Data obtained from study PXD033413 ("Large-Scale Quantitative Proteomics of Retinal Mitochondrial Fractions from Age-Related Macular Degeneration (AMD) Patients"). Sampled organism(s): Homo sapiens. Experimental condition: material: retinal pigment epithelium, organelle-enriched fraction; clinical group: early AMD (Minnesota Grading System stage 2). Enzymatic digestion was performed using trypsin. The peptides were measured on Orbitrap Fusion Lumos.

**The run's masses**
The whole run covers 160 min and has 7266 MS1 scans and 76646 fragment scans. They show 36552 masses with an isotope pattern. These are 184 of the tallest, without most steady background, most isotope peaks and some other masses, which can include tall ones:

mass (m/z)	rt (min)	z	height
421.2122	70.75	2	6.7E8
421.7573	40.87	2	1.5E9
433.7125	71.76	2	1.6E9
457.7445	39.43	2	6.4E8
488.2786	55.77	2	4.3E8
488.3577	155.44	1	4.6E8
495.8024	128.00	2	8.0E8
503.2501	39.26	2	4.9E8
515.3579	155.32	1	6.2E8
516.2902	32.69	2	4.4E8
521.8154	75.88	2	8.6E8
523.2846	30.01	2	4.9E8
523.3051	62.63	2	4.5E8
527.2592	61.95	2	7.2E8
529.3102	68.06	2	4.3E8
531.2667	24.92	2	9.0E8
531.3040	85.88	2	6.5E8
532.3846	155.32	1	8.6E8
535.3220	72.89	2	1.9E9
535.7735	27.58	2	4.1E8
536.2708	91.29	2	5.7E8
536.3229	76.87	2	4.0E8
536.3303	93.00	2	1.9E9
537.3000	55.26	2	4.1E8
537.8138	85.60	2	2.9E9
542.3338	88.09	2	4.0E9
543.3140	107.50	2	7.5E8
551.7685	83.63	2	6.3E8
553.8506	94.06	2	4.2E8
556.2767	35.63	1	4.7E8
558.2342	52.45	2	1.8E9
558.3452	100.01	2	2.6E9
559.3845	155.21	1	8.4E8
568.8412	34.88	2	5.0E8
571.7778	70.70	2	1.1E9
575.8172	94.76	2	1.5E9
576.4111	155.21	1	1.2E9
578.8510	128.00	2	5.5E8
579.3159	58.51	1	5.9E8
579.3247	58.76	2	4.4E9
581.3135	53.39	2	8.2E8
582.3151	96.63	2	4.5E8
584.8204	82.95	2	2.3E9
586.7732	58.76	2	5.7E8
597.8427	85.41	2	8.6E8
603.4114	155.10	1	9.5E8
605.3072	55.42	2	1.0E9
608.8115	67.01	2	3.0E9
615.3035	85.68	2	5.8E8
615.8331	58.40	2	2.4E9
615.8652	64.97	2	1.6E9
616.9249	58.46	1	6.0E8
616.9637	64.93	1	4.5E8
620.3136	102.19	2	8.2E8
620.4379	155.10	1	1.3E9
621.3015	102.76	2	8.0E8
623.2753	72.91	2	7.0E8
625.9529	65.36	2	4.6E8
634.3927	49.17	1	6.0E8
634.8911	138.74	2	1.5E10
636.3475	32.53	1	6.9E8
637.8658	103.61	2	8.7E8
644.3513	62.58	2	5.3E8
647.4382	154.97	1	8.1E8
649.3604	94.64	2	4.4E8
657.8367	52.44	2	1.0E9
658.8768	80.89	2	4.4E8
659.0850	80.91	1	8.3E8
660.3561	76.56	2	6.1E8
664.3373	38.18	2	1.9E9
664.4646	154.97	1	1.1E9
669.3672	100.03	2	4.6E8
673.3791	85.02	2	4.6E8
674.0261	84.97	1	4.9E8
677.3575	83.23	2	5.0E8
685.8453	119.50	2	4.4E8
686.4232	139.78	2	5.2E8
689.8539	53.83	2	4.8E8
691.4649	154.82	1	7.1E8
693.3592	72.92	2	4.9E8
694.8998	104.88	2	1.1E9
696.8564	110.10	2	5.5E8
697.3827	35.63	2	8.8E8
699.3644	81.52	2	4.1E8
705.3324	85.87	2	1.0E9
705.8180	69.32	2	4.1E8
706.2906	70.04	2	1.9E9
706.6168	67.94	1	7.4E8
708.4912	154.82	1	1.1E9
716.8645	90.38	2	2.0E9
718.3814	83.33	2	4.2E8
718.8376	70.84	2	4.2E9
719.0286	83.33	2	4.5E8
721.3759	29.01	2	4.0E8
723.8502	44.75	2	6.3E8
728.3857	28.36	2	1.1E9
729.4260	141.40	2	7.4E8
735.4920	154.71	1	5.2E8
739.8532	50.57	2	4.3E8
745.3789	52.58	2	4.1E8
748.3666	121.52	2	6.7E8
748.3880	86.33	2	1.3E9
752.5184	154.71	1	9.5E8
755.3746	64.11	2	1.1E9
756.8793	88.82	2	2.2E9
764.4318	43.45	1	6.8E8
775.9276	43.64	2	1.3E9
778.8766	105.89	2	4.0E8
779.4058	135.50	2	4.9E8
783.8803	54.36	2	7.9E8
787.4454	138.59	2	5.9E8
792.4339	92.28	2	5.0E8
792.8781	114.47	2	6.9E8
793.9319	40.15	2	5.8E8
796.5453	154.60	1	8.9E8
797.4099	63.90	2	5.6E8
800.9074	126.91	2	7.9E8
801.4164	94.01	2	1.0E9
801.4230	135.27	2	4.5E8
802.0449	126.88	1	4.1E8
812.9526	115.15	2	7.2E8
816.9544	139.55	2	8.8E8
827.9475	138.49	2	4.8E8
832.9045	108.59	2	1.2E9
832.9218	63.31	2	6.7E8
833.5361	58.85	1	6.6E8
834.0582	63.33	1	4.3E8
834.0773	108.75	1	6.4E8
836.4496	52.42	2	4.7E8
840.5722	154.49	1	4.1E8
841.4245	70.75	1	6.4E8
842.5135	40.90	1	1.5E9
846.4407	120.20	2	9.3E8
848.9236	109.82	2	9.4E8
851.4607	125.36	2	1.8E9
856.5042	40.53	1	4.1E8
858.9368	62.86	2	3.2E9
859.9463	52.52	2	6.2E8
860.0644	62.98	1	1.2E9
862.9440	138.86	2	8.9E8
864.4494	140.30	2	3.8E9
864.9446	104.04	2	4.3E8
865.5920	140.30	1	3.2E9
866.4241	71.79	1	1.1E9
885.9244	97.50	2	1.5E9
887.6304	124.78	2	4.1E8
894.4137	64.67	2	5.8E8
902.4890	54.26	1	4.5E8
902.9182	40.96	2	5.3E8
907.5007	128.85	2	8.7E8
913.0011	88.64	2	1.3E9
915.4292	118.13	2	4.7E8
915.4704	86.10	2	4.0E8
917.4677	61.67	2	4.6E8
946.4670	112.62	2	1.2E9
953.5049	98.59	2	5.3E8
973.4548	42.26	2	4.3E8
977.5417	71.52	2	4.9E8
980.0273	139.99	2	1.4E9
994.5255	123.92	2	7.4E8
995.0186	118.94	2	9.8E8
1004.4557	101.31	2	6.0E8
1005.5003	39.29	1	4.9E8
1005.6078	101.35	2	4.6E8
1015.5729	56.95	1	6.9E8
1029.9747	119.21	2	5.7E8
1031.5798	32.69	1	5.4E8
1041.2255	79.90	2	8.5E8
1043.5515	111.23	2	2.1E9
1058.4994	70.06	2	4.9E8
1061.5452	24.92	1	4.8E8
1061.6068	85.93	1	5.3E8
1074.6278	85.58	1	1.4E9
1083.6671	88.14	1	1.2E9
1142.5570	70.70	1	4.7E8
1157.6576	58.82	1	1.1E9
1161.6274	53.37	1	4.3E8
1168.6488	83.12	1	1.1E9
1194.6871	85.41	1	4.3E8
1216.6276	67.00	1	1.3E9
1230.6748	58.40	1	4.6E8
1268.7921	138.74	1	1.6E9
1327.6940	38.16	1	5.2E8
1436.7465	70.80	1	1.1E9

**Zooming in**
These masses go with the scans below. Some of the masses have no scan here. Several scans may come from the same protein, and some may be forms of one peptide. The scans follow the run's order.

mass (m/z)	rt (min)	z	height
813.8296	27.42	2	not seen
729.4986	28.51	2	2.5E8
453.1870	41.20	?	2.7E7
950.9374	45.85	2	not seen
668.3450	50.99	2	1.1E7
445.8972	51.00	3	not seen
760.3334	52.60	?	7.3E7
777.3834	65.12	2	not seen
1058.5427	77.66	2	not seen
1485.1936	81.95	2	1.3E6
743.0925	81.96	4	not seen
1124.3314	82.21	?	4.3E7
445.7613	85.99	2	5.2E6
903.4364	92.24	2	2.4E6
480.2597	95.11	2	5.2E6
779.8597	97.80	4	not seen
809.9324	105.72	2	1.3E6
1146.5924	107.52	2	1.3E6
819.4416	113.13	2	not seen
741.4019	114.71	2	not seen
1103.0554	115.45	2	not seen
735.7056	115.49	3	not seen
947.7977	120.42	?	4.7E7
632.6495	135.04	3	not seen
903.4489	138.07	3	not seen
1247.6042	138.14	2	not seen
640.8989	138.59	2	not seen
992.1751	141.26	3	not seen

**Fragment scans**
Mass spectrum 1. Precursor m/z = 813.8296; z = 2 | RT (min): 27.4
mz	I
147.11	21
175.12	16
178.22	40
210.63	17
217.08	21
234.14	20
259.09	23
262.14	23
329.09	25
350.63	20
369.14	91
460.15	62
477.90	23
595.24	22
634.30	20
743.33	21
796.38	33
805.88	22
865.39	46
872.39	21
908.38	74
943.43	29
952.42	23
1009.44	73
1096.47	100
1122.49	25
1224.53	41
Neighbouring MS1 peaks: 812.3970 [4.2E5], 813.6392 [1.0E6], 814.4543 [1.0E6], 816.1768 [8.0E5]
Peptide matches: {"(+42.01)-AEC(+57.02)GASGSGSSGDSLDK": 0.99}
Annotated peaks: 147.11 is y1, 262.14 is y2, 460.15 is b4, 634.30 is y6, 865.39 is y9, 952.42 is y10, 1009.44 is y11, 1096.47 is y12, 1224.53 is y14

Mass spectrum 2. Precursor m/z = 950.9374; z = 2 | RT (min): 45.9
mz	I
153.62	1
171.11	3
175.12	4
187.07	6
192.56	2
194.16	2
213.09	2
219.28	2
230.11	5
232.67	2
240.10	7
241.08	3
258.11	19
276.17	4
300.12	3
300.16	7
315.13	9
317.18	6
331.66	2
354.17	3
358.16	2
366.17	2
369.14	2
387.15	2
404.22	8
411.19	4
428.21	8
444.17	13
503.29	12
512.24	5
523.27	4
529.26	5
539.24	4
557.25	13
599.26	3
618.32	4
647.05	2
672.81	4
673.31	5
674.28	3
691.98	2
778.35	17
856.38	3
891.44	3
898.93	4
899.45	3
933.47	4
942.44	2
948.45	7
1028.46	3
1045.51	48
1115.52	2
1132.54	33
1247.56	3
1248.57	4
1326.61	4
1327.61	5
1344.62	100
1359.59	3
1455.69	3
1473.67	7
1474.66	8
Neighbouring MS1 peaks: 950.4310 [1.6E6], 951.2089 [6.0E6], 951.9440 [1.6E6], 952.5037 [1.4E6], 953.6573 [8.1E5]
Peptide matches: {"IGEQEPDSPGIC(+57.02)DVQTR": 0.99}
Annotated peaks: 171.11 is b2, 175.12 is y1, 187.07 is int GE, 213.09 is int PD, 230.11 is int QT, 240.10 is int EQ-H2O, 258.11 is int EQ, 276.17 is y2, 300.12 is int PDS, 300.16 is b3, 315.13 is int GEQ, 369.14 is int EQE-H2O, 387.15 is int EQE, 404.22 is y3, 411.19 is b4-NH3, 428.21 is b4, 444.17 is int GEQE, 503.29 is y4, 529.26 is a5, 539.24 is b5-H2O, 557.25 is b5, 618.32 is y5, 672.81 is y12++, 673.31 is y12++ M+1, 778.35 is y6, 856.38 is b8, 891.44 is y7, 948.45 is y8, 1045.51 is y9, 1115.52 is y10-NH3, 1132.54 is y10, 1247.56 is y11, 1248.57 is y11 M+1, 1326.61 is y12-H2O, 1327.61 is y12-H2O M+1, 1344.62 is y12, 1473.67 is y13, 1474.66 is y13 M+1

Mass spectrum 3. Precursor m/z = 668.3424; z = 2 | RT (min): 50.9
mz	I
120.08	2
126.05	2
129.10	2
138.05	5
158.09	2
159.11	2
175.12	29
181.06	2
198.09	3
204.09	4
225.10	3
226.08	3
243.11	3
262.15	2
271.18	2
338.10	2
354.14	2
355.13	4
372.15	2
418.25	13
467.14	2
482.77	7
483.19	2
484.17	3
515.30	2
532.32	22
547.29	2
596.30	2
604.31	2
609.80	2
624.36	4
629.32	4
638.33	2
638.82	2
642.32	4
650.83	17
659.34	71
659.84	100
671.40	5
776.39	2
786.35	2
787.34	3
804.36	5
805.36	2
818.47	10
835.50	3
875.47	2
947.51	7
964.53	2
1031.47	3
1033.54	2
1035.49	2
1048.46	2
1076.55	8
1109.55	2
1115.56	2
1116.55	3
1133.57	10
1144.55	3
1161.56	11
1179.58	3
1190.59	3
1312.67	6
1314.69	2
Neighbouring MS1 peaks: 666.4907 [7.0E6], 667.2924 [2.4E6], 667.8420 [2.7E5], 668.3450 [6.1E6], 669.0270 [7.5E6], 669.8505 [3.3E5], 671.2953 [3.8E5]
Peptide matches: {"QNEEFRPFIR": 0.99}
Annotated peaks: 120.08 is imm(F), 158.09 is y1-NH3, 175.12 is y1, 225.10 is b2-H2O, 226.08 is b2-NH3, 243.11 is b2, 271.18 is y2-NH3, 354.14 is b3-H2O, 355.13 is b3-NH3, 372.15 is b3, 418.25 is y6++, 482.77 is y7++, 484.17 is b4-NH3, 515.30 is y4-NH3, 532.32 is y4, 547.29 is y8++, 604.31 is y9++, 659.34 is precursor-H2O++, 659.84 is precursor-NH3++, 671.40 is y5-NH3, 786.35 is b6-H2O, 787.34 is b6-NH3, 804.36 is b6, 818.47 is y6-NH3, 835.50 is y6, 947.51 is y7-NH3, 964.53 is y7, 1031.47 is b8-NH3, 1076.55 is y8-NH3, 1133.57 is a9, 1144.55 is b9-NH3, 1161.56 is b9, 1190.59 is y9-NH3

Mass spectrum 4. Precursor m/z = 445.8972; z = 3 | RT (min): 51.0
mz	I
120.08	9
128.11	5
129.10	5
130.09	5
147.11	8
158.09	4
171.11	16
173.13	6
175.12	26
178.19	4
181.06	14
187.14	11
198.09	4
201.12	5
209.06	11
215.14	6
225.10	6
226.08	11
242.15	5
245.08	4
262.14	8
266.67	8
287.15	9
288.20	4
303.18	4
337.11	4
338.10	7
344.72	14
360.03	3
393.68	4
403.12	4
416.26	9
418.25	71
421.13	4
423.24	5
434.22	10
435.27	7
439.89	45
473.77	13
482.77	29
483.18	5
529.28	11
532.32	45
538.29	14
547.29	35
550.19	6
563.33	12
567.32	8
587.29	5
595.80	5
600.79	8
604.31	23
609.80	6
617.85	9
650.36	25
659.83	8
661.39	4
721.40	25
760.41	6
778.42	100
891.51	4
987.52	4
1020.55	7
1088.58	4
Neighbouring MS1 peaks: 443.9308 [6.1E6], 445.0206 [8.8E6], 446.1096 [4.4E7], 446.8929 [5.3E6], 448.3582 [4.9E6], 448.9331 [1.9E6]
Same neutral mass as scan 3, at another charge and at about the same time. Shared peaks include scan 3's y1, y4, y6++, y7++, y8++ and y9++.
Peptide matches: {"QNEEFRPFIR": 0.99}
Annotated peaks: 120.08 is imm(F), 158.09 is y1-NH3, 175.12 is y1, 225.10 is b2-H2O, 226.08 is b2-NH3, 266.67 is y4++, 288.20 is y2, 344.72 is y5++, 393.68 is b6-H2O++, 418.25 is y6++, 435.27 is y3, 439.89 is precursor-H2O+++, 473.77 is y7-H2O++, 482.77 is y7++, 483.18 is b4-H2O, 532.32 is y4, 538.29 is y8-H2O++, 547.29 is y8++, 595.80 is y9-NH3++, 604.31 is y9++
Probably co-isolated: IGASFLQR (2+), giving 171.11 is b2, 242.15 is b3, 303.18 is y2, 416.26 is y3, 563.33 is y4, 650.36 is y5, 721.40 is y6, 778.42 is y7

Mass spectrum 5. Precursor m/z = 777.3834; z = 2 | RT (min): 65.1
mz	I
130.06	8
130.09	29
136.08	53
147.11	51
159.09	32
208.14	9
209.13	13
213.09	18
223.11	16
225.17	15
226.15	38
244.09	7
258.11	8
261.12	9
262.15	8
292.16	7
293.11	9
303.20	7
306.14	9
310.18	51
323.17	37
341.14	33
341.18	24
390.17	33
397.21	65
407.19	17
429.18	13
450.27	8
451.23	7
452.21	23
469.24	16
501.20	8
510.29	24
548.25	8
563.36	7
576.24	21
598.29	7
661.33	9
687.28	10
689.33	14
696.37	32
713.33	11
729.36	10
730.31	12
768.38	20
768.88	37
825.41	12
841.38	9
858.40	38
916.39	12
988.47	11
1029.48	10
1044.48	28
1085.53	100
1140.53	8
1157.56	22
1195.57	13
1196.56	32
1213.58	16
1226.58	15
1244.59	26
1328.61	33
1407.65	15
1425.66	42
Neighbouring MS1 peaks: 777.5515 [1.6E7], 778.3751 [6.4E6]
Peptide matches: {"KPDQPYEWLSYK": 0.99}
Annotated peaks: 130.09 is y1-NH3, 136.08 is imm(Y), 147.11 is y1, 159.09 is imm(W), 208.14 is b2-H2O, 209.13 is b2-NH3, 213.09 is int PD, 226.15 is b2, 244.09 is int DQ, 261.12 is int PY, 292.16 is y2-H2O, 293.11 is int YE, 310.18 is y2, 323.17 is b3-H2O, 341.14 is int PDQ, 341.18 is b3, 390.17 is int PYE, 397.21 is y3, 451.23 is b4-H2O, 452.21 is b4-NH3, 469.24 is b4, 510.29 is y4, 576.24 is int PYEW, 598.29 is y9-H2O++, 689.33 is int PYEWL, 696.37 is y5, 713.33 is y11++, 729.36 is b6, 768.38 is precursor-H2O++, 768.88 is precursor-NH3++, 825.41 is y6, 841.38 is b7-NH3, 858.40 is b7, 988.47 is y7, 1044.48 is b8, 1085.53 is y8, 1140.53 is b9-NH3, 1157.56 is b9, 1195.57 is y9-H2O, 1196.56 is y9-NH3, 1213.58 is y9, 1226.58 is b10-H2O, 1244.59 is b10, 1328.61 is y10, 1407.65 is b11, 1425.66 is y11

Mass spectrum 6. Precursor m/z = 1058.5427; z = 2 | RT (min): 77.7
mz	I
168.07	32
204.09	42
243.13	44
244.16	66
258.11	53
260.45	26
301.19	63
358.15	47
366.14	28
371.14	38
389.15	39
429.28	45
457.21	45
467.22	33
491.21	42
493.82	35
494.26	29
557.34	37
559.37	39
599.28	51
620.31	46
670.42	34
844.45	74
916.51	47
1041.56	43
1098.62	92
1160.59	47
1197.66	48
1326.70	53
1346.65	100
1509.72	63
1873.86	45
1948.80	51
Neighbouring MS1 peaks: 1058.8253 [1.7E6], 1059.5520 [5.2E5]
Peptide matches: {"EIADPTYEVGIEELQKPGK": 0.99}
Annotated peaks: 243.13 is b2, 301.19 is y3, 429.28 is y4, 491.21 is int PTYE, 557.34 is y5, 670.42 is y6, 844.45 is y15++, 1098.62 is y10, 1197.66 is y11, 1326.70 is y12

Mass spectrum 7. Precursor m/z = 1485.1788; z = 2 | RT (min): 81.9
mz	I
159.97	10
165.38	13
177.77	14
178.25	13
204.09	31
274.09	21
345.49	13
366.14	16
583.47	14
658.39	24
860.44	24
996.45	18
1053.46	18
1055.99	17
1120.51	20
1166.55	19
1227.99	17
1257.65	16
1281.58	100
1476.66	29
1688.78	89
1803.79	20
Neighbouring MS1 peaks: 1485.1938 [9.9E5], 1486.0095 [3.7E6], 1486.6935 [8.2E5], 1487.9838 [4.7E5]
Peptide matches: {"WEVISDEHGIDPTGTYHGDSDLQLER": 0.90}
Annotated peaks: 658.39 is y5, 860.44 is y7, 996.45 is b8, 1053.46 is b9, 1055.99 is y19++, 1120.51 is y20++, 1166.55 is b10, 1281.58 is b11, 1476.66 is precursor-NH3++, 1688.78 is y15, 1803.79 is y16

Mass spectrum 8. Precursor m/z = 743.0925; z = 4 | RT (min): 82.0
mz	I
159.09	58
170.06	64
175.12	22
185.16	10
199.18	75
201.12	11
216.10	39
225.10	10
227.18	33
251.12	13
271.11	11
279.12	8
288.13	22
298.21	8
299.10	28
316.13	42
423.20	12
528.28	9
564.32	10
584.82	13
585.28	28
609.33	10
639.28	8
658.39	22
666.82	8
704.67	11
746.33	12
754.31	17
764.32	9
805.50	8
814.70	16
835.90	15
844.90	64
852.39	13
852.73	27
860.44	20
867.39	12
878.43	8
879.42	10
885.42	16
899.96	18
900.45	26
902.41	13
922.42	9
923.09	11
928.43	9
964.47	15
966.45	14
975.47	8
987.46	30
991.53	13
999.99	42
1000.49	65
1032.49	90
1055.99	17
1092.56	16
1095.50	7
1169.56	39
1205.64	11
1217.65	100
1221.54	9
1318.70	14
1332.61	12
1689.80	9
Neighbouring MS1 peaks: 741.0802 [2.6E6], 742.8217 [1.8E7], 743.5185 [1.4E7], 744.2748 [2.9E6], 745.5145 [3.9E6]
Same neutral mass as scan 7, in a different charge state and at about the same time. Recurring here: scan 7's y5, y7 and y19++.
Peptide matches: {"WEVISDEHGIDPTGTYHGDSDLQLER": 0.99}
Annotated peaks: 159.09 is imm(W), 175.12 is y1, 201.12 is int IS, 288.13 is a2, 316.13 is b2, 423.20 is int HGID, 528.28 is b4, 585.28 is y10++, 658.39 is y5, 666.82 is y11++, 814.70 is y22+++, 835.90 is y15-H2O++, 844.90 is y15++, 852.39 is y23+++, 852.73 is y23+++ M+1, 860.44 is y7, 885.42 is y24+++, 902.41 is y16++, 928.43 is y25+++, 975.47 is y8, 987.46 is y18++, 1032.49 is y9, 1055.99 is y19++, 1169.56 is y10, 1221.54 is y22++, 1332.61 is y11

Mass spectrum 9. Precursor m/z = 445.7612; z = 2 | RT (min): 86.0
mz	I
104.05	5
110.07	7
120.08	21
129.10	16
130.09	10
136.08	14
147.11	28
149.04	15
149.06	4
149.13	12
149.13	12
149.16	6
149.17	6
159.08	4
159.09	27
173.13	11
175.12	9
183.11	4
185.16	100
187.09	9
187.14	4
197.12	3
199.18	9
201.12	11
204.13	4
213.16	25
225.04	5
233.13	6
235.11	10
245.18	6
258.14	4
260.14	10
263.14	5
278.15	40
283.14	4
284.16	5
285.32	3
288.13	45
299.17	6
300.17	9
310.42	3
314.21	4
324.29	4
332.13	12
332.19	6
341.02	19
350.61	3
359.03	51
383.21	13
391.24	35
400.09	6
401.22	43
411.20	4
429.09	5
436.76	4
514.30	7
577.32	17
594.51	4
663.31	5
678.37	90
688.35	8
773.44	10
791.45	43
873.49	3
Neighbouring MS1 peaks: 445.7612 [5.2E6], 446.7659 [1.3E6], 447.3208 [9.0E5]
Peptide matches: {"VLTWLMK": 0.99}
Annotated peaks: 104.05 is imm(M), 129.10 is y1-H2O, 130.09 is y1-NH3, 147.11 is y1, 159.09 is imm(W), 185.16 is a2, 213.16 is b2, 260.14 is y2-H2O, 278.15 is y2, 288.13 is int TW, 300.17 is int WL, 314.21 is b3, 383.21 is int LTW-H2O, 391.24 is y3, 401.22 is int LTW, 436.76 is precursor-H2O++, 514.30 is int LTWL, 577.32 is y4, 678.37 is y5, 773.44 is y6-H2O, 791.45 is y6

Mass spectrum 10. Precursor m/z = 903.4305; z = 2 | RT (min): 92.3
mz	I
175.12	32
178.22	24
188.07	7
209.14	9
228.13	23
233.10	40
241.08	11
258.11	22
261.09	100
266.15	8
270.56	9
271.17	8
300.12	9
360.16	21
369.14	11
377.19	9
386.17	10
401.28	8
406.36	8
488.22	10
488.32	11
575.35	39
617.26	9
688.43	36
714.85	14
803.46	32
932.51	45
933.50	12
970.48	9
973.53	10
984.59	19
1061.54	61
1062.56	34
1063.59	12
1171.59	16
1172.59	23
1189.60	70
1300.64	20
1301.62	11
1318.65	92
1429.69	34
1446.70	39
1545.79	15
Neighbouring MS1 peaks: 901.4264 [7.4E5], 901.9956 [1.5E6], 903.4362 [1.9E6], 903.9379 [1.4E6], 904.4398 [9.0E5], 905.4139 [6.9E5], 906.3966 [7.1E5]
Peptide matches: {"MEVQEQEEDISSLIR": 0.99}
Annotated peaks: 175.12 is y1, 228.13 is int VQ, 233.10 is a2, 258.11 is int QE, 261.09 is b2, 271.17 is y2-NH3, 360.16 is b3, 386.17 is int QEQ, 401.28 is y3, 488.22 is b4, 488.32 is y4, 575.35 is y5, 617.26 is b5, 688.43 is y6, 714.85 is y12-H2O++, 803.46 is y7, 932.51 is y8, 1061.54 is y9, 1171.59 is y10-H2O, 1172.59 is y10-H2O M+1, 1189.60 is y10, 1300.64 is y11-H2O, 1301.62 is y11-NH3, 1318.65 is y11, 1429.69 is y12-NH3, 1446.70 is y12, 1545.79 is y13

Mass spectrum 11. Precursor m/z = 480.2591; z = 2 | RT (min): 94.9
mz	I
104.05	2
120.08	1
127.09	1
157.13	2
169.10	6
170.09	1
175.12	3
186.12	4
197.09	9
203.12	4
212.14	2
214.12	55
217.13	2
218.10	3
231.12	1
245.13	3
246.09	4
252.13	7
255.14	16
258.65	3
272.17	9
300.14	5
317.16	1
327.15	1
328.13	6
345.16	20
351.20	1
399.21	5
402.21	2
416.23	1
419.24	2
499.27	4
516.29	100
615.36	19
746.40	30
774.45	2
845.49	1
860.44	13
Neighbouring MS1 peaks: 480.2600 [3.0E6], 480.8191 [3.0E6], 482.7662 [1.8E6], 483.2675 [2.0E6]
Peptide matches: {"VNMVPFPR": 0.99}
Annotated peaks: 104.05 is imm(M), 120.08 is imm(F), 175.12 is y1, 186.12 is a2, 197.09 is b2-NH3, 203.12 is int MV-CO, 214.12 is b2, 217.13 is int PF-CO, 218.10 is int NM-CO, 231.12 is int MV, 245.13 is int PF, 246.09 is int NM, 255.14 is y2-NH3, 258.65 is y4++, 272.17 is y2, 317.16 is a3, 327.15 is b3-H2O, 328.13 is b3-NH3, 345.16 is b3, 402.21 is y3-NH3, 419.24 is y3, 499.27 is y4-NH3, 516.29 is y4, 615.36 is y5, 746.40 is y6, 860.44 is y7

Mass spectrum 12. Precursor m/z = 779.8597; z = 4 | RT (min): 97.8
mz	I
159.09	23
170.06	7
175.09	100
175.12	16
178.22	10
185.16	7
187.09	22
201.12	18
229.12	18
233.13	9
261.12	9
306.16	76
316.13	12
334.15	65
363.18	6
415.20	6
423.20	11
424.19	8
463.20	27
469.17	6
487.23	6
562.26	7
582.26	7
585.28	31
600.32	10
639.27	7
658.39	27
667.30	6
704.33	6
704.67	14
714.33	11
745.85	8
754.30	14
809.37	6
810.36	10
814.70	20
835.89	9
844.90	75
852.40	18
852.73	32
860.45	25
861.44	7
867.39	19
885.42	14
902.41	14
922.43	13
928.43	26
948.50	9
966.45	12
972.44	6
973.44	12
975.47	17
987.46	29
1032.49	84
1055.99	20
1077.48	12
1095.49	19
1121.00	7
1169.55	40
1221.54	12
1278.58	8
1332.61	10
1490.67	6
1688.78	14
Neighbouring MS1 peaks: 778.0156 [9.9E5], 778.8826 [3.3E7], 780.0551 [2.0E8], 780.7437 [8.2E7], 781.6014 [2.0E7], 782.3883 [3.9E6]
Relative to scan 7, this peptide measures about 147.07 Da heavier. Recurring here: scan 7's y5, y7, y15 and y19++.
Peptide matches: {"FWEVISDEHGIDPTGTYHGDSDLQLER": 0.99}
Annotated peaks: 159.09 is imm(W), 175.12 is y1, 201.12 is int IS, 229.12 is int EV, 306.16 is a2, 316.13 is int WE, 334.15 is b2, 415.20 is int WEV, 423.20 is int HGID, 463.20 is b3, 469.17 is int SDEH, 562.26 is b4, 585.28 is y10++, 658.39 is y5, 704.33 is y19+++, 704.67 is y19+++ M+1, 745.85 is y13++, 814.70 is y22+++, 835.89 is y15-H2O++, 844.90 is y15++, 852.40 is y23+++, 852.73 is y23+++ M+1, 860.45 is y7, 885.42 is y24+++, 902.41 is y16++, 928.43 is y25+++, 975.47 is y8, 987.46 is y18++, 1032.49 is y9, 1055.99 is y19++, 1169.55 is y10, 1221.54 is y22++, 1332.61 is y11, 1490.67 is y13, 1688.78 is y15

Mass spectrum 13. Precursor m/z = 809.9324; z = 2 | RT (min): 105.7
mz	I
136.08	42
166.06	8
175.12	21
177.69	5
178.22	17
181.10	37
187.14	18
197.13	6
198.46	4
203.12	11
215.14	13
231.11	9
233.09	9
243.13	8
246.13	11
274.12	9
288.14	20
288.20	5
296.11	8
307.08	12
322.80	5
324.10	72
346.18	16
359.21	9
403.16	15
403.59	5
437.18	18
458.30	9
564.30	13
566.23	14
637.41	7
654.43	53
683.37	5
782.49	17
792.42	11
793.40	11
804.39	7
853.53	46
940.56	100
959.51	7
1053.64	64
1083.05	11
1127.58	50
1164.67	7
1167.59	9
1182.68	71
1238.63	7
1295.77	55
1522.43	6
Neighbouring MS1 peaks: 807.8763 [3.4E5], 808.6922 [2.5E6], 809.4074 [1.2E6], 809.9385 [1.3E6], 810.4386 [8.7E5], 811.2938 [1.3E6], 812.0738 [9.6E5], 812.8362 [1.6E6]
Peptide matches: {"YC(+57.02)IELSAQPVGLIR": 0.99}
Annotated peaks: 136.08 is imm(Y), 175.12 is y1, 197.13 is int PV, 215.14 is int IE-CO, 243.13 is int IE, 246.13 is int C(+57.02)I-CO, 274.12 is int C(+57.02)I, 288.20 is y2, 296.11 is a2, 324.10 is b2, 403.16 is int C(+57.02)IE, 437.18 is b3, 458.30 is y4, 566.23 is b4, 637.41 is y6-NH3, 654.43 is y6, 782.49 is y7, 853.53 is y8, 940.56 is y9, 1053.64 is y10, 1164.67 is y11-H2O, 1182.68 is y11, 1295.77 is y12

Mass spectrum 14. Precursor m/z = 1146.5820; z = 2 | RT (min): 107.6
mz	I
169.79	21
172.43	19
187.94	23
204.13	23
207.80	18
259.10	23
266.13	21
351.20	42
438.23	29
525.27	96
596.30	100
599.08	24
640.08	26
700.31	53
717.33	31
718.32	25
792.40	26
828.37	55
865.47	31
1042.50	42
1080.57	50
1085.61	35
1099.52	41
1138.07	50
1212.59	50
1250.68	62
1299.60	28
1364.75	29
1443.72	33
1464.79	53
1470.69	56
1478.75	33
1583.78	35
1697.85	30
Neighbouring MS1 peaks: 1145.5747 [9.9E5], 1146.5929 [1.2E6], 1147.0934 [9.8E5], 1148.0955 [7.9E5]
Peptide matches: {"DVYGGAHQTLGLSGNLIASSFGK": 0.99}
Annotated peaks: 204.13 is y2, 259.10 is int SGN, 351.20 is y3, 438.23 is y4, 525.27 is y5, 596.30 is y6, 700.31 is b7, 792.40 is b16++, 828.37 is b8, 865.47 is y17++, 1042.50 is b10, 1080.57 is y11, 1099.52 is b11, 1138.07 is precursor-NH3++, 1212.59 is b12, 1250.68 is y13, 1464.79 is y15, 1470.69 is b15, 1583.78 is b16

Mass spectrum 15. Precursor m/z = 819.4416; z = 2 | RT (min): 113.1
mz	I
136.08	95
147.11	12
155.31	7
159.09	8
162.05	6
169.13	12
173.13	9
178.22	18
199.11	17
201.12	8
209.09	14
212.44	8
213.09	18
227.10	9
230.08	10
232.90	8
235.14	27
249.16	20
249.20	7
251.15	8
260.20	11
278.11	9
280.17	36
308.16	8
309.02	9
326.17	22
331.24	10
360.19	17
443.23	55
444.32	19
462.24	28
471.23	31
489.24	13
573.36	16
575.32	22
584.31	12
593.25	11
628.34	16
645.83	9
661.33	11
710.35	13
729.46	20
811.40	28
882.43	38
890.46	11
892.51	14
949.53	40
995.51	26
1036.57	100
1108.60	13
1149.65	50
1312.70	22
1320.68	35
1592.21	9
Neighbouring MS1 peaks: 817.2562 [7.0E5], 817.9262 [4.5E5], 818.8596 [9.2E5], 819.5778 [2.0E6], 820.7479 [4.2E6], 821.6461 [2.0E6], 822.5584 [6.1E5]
Peptide matches: {"EPVYLSGYGVELAIK": 0.99}
Annotated peaks: 136.08 is imm(Y), 147.11 is y1, 173.13 is int LS-CO, 199.11 is a2, 201.12 is int LS, 209.09 is b2-H2O, 227.10 is b2, 260.20 is y2, 278.11 is int GYG, 308.16 is b3-H2O, 326.17 is b3, 331.24 is y3, 360.19 is int PVY, 444.32 is y4, 471.23 is b4-H2O, 489.24 is b4, 573.36 is y5, 575.32 is y11++, 584.31 is b5-H2O, 729.46 is y7, 892.51 is y8, 949.53 is y9, 1036.57 is y10, 1149.65 is y11, 1312.70 is y12
Probably co-isolated: GVYPDLLATSGDYLR (2+), giving 710.35 is y6, 811.40 is y7, 882.43 is y8, 995.51 is y9, 1108.60 is y10, 1320.68 is y12

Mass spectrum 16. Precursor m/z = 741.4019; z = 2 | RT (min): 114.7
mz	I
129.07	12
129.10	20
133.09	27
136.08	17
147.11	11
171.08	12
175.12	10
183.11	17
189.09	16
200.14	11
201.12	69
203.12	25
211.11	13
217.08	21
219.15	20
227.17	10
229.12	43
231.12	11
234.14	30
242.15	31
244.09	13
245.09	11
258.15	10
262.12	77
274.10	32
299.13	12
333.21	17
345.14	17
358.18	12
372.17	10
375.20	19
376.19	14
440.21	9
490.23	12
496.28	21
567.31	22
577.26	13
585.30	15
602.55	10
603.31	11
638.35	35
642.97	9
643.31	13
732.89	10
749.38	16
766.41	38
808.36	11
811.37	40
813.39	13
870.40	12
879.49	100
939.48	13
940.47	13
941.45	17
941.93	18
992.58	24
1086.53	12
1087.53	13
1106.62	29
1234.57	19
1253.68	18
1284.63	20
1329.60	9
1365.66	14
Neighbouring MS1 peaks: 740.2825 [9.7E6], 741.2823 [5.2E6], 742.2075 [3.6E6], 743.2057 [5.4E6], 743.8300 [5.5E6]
Peptide matches: {"EVFNILQAAYVSK": 0.99}
Annotated peaks: 129.10 is y1-H2O, 136.08 is imm(Y), 147.11 is y1, 201.12 is a2, 211.11 is b2-H2O, 227.17 is int IL, 229.12 is b2, 234.14 is y2, 242.15 is int LQ, 262.12 is int FN, 333.21 is y3, 358.18 is b3-H2O, 375.20 is int FNI, 376.19 is b3, 490.23 is b4, 496.28 is y4, 567.31 is y5, 585.30 is b5-H2O, 603.31 is b5, 638.35 is y6, 732.89 is precursor-NH3++, 749.38 is y7-NH3, 766.41 is y7, 879.49 is y8, 992.58 is y9, 1106.62 is y10, 1253.68 is y11

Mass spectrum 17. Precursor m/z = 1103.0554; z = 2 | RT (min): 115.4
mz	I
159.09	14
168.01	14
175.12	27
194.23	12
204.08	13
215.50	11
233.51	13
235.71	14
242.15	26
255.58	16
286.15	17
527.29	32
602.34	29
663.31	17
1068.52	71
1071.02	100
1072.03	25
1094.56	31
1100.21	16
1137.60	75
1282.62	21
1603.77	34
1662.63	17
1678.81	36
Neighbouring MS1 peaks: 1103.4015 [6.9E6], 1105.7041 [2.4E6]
Peptide matches: {"LQERPWLVDSYSEWLQR": 0.90}
Annotated peaks: 159.09 is imm(W), 175.12 is y1, 242.15 is b2, 286.15 is y2-NH3, 527.29 is b4, 602.34 is y4, 1068.52 is y8, 1094.56 is precursor-NH3++, 1137.60 is b9, 1282.62 is y10, 1603.77 is b13, 1678.81 is y13

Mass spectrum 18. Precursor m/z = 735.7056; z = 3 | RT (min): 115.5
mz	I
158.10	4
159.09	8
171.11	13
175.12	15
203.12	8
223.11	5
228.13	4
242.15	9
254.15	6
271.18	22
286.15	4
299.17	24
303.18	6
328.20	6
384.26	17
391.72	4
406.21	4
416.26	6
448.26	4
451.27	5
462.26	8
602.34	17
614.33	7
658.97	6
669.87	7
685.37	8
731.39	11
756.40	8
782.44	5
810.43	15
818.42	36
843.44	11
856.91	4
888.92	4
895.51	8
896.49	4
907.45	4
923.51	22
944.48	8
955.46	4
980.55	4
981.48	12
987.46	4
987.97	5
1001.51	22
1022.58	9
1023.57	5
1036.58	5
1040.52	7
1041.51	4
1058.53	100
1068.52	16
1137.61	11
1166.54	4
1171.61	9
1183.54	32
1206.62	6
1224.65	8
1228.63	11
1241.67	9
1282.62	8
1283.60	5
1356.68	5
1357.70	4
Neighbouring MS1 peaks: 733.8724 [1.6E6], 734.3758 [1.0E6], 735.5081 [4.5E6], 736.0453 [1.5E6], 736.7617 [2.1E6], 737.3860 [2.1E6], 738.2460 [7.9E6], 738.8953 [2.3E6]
The same neutral mass as scan 17, at another charge and at about the same time. Shared peaks include scan 17's b2, b9, y1, y4, y8 and y10.
Peptide matches: {"LQERPWLVDSYSEWLQR": 0.99}
Annotated peaks: 159.09 is imm(W), 175.12 is y1, 242.15 is b2, 286.15 is y2-NH3, 303.18 is y2, 416.26 is y3, 462.26 is b7++, 602.34 is y4, 731.39 is y5, 810.43 is b6, 818.42 is y6, 923.51 is b7, 981.48 is y7, 1022.58 is b8, 1068.52 is y8, 1137.61 is b9, 1183.54 is y9, 1206.62 is b10-H2O, 1224.65 is b10, 1282.62 is y10

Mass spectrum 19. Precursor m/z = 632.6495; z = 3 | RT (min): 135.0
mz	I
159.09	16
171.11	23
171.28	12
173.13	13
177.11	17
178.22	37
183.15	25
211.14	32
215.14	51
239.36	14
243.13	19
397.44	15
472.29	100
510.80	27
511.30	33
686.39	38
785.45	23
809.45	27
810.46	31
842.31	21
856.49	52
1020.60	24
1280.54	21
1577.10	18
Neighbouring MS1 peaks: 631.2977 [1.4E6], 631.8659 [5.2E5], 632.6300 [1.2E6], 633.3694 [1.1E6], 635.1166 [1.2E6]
Peptide matches: {"EGETYFDVVAVVDPVTR": 0.90}
Annotated peaks: 472.29 is y4, 686.39 is y6, 785.45 is y7, 842.31 is b7, 856.49 is y8

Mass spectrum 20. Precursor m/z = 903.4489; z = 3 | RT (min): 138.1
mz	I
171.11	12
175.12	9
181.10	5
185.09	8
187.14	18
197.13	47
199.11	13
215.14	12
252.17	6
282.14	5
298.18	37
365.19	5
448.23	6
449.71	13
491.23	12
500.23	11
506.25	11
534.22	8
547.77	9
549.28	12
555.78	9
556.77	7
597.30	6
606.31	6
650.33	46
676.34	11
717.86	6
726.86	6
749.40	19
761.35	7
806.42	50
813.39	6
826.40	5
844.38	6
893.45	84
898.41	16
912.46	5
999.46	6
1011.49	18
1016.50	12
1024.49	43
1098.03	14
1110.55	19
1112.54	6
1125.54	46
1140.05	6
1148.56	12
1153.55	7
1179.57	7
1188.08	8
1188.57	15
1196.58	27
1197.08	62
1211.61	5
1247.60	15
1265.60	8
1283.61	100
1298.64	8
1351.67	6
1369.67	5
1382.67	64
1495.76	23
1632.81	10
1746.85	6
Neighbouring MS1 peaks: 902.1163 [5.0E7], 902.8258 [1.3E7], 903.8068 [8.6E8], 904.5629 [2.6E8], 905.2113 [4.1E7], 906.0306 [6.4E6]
Peptide matches: {"LTTPTYGDLNHLVSATMSGVTTC(+57.02)LR": 0.99}
Annotated peaks: 171.11 is int TP-CO, 175.12 is y1, 181.10 is int TP-H2O, 187.14 is a2, 197.13 is b2-H2O, 199.11 is int TP, 215.14 is b2, 298.18 is b3-H2O, 365.19 is int LNH, 448.23 is y3, 534.22 is int PTYGD, 549.28 is y4, 650.33 is y5, 749.40 is y6, 806.42 is y7, 893.45 is y8, 1016.50 is y19++, 1024.49 is y9, 1098.03 is y20++, 1125.54 is y10, 1140.05 is y21-NH3++, 1148.56 is y21++, 1188.08 is y22-H2O++, 1188.57 is y22-NH3++, 1196.58 is y11, 1197.08 is y22++, 1247.60 is y23++, 1265.60 is y12-H2O, 1283.61 is y12, 1382.67 is y13, 1495.76 is y14, 1632.81 is y15, 1746.85 is y16

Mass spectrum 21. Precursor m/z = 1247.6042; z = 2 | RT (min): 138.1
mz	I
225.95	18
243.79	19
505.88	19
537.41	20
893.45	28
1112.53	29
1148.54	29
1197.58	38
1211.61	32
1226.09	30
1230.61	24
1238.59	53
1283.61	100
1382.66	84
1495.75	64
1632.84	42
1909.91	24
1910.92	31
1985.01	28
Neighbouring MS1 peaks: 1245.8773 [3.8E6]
Relative to scan 20, this peptide measures about 214.13 Da lighter. Recurring here: that scan's y8, y12, y13, y14, y15 and y21++.
Peptide matches: {"TPTYGDLNHLVSATMSGVTTC(+57.02)LR": 0.90}
Annotated peaks: 893.45 is y8, 1112.53 is b10, 1148.54 is y21++, 1211.61 is b11, 1238.59 is precursor-H2O++, 1283.61 is y12, 1382.66 is y13, 1495.75 is y14, 1632.84 is y15

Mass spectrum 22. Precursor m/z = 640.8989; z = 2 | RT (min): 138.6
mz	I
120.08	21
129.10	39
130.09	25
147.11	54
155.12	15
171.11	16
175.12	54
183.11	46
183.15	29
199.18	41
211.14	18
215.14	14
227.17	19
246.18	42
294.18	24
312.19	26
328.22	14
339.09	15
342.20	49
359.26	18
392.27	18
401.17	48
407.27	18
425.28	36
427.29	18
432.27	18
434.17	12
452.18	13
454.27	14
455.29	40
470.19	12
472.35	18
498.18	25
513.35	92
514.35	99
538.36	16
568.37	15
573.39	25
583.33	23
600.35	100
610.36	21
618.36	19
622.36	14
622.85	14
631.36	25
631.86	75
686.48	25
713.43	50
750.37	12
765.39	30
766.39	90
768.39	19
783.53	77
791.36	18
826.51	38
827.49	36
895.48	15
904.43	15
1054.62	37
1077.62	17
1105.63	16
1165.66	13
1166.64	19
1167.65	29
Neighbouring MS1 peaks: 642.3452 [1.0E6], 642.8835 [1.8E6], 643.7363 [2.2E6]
Peptide matches: {"ILDLLIPLTNR": 0.99}
Annotated peaks: 175.12 is y1, 199.18 is a2, 227.17 is b2, 294.18 is int PLT-H2O, 312.19 is int PLT, 342.20 is b3, 425.28 is int IPLT, 427.29 is a4, 455.29 is b4, 568.37 is b5, 600.35 is y5, 713.43 is y6, 826.51 is y7, 1054.62 is y9

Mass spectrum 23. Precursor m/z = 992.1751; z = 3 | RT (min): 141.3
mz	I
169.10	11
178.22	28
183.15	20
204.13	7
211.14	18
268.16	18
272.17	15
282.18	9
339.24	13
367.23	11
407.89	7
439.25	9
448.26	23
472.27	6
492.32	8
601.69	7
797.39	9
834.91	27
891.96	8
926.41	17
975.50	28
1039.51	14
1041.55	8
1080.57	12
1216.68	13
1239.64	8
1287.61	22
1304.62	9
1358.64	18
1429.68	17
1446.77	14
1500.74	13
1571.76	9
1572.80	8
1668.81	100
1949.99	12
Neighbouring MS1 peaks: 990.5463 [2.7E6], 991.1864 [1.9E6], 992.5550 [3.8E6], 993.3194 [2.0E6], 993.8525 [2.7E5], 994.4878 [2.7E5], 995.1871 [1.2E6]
Peptide matches: {"GPLVMTESPLPALPAAAATFLMEQHEPR": 0.90}
Annotated peaks: 169.10 is int PA, 183.15 is int PL-CO, 211.14 is int PL, 268.16 is b3, 272.17 is y2, 282.18 is int LPA, 339.24 is a4, 367.23 is b4, 492.32 is int PLPAL, 797.39 is b8-H2O, 834.91 is y15++, 926.41 is y7, 975.50 is y18++, 1039.51 is y8, 1080.57 is y20++, 1287.61 is y10, 1358.64 is y11, 1429.68 is y12, 1500.74 is y13, 1571.76 is y14, 1668.81 is y15, 1949.99 is y18

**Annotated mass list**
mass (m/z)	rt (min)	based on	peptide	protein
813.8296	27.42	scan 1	(+42.01)-AEC(+57.02)GASGSGSSGDSLDK	PANK4
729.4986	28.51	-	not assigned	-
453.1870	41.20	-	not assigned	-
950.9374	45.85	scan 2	IGEQEPDSPGIC(+57.02)DVQTR	a variant or close relative of CNGB1
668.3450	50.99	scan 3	QNEEFRPFIR	RER1
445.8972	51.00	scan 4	QNEEFRPFIR	RER1
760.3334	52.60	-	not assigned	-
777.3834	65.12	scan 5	KPDQPYEWLSYK	ACSL1
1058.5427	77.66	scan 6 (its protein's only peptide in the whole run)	EIADPTYEVGIEELQKPGK	FYB2 (rests on one peptide)
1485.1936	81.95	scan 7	WEVISDEHGIDPTGTYHGDSDLQLER	TUBB4B (or a close relative)
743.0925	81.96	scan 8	WEVISDEHGIDPTGTYHGDSDLQLER	TUBB4B (or a close relative)
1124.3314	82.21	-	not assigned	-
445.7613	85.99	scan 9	VLTWLMK	CNGB1
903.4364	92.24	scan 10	MEVQEQEEDISSLIR	PRKDC
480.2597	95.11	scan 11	VNMVPFPR	TUBB4B (or a close relative)
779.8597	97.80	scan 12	FWEVISDEHGIDPTGTYHGDSDLQLER	TUBB4B (or a close relative)
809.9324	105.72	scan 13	YC(+57.02)IELSAQPVGLIR	BBS1
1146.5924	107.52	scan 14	DVYGGAHQTLGLSGNLIASSFGK	PANK4
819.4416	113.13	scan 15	EPVYLSGYGVELAIK	UGGT1
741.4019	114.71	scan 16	EVFNILQAAYVSK	MET
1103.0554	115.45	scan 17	LQERPWLVDSYSEWLQR	PANK4
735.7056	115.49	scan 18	LQERPWLVDSYSEWLQR	PANK4
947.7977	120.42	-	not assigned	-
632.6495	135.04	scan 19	EGETYFDVVAVVDPVTR	UGGT1
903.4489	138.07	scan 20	LTTPTYGDLNHLVSATMSGVTTC(+57.02)LR	TUBB4B (or a close relative)
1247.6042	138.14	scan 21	TPTYGDLNHLVSATMSGVTTC(+57.02)LR	TUBB4B (or a close relative)
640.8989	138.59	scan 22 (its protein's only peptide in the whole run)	ILDLLIPLTNR	ASB3 (rests on one peptide)
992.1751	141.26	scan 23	GPLVMTESPLPALPAAAATFLMEQHEPR	BBS1

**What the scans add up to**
- Scans 1, 14, 17 and 18: 3 peptides of 4'-phosphopantetheine phosphatase (PANK4, Q9NVE7). These scans cover residues 2-18, 256-278 and 593-609 of its 773 residues.
- Scans 2 and 9: 2 peptides of Cyclic nucleotide-gated channel beta-1 (CNGB1, Q14028) or of its close relatives.
- Scans 7, 8, 11, 12, 20 and 21: 5 peptides of Tubulin beta-4B chain (TUBB4B, P68371). These scans cover residues 20-46, 217-241 and 255-262 of its 445 residues. Each could also come from a close relative.
- Scans 13 and 23: 2 peptides of BBSome complex member BBS1 (BBS1, Q8NFJ9). These scans cover residues 73-100 and 284-297 of its 593 residues.
- Scans 15 and 19: 2 peptides of UDP-glucose:glycoprotein glucosyltransferase 1 (UGGT1, Q9NYU2). These scans cover residues 237-251 and 982-998 of its 1555 residues.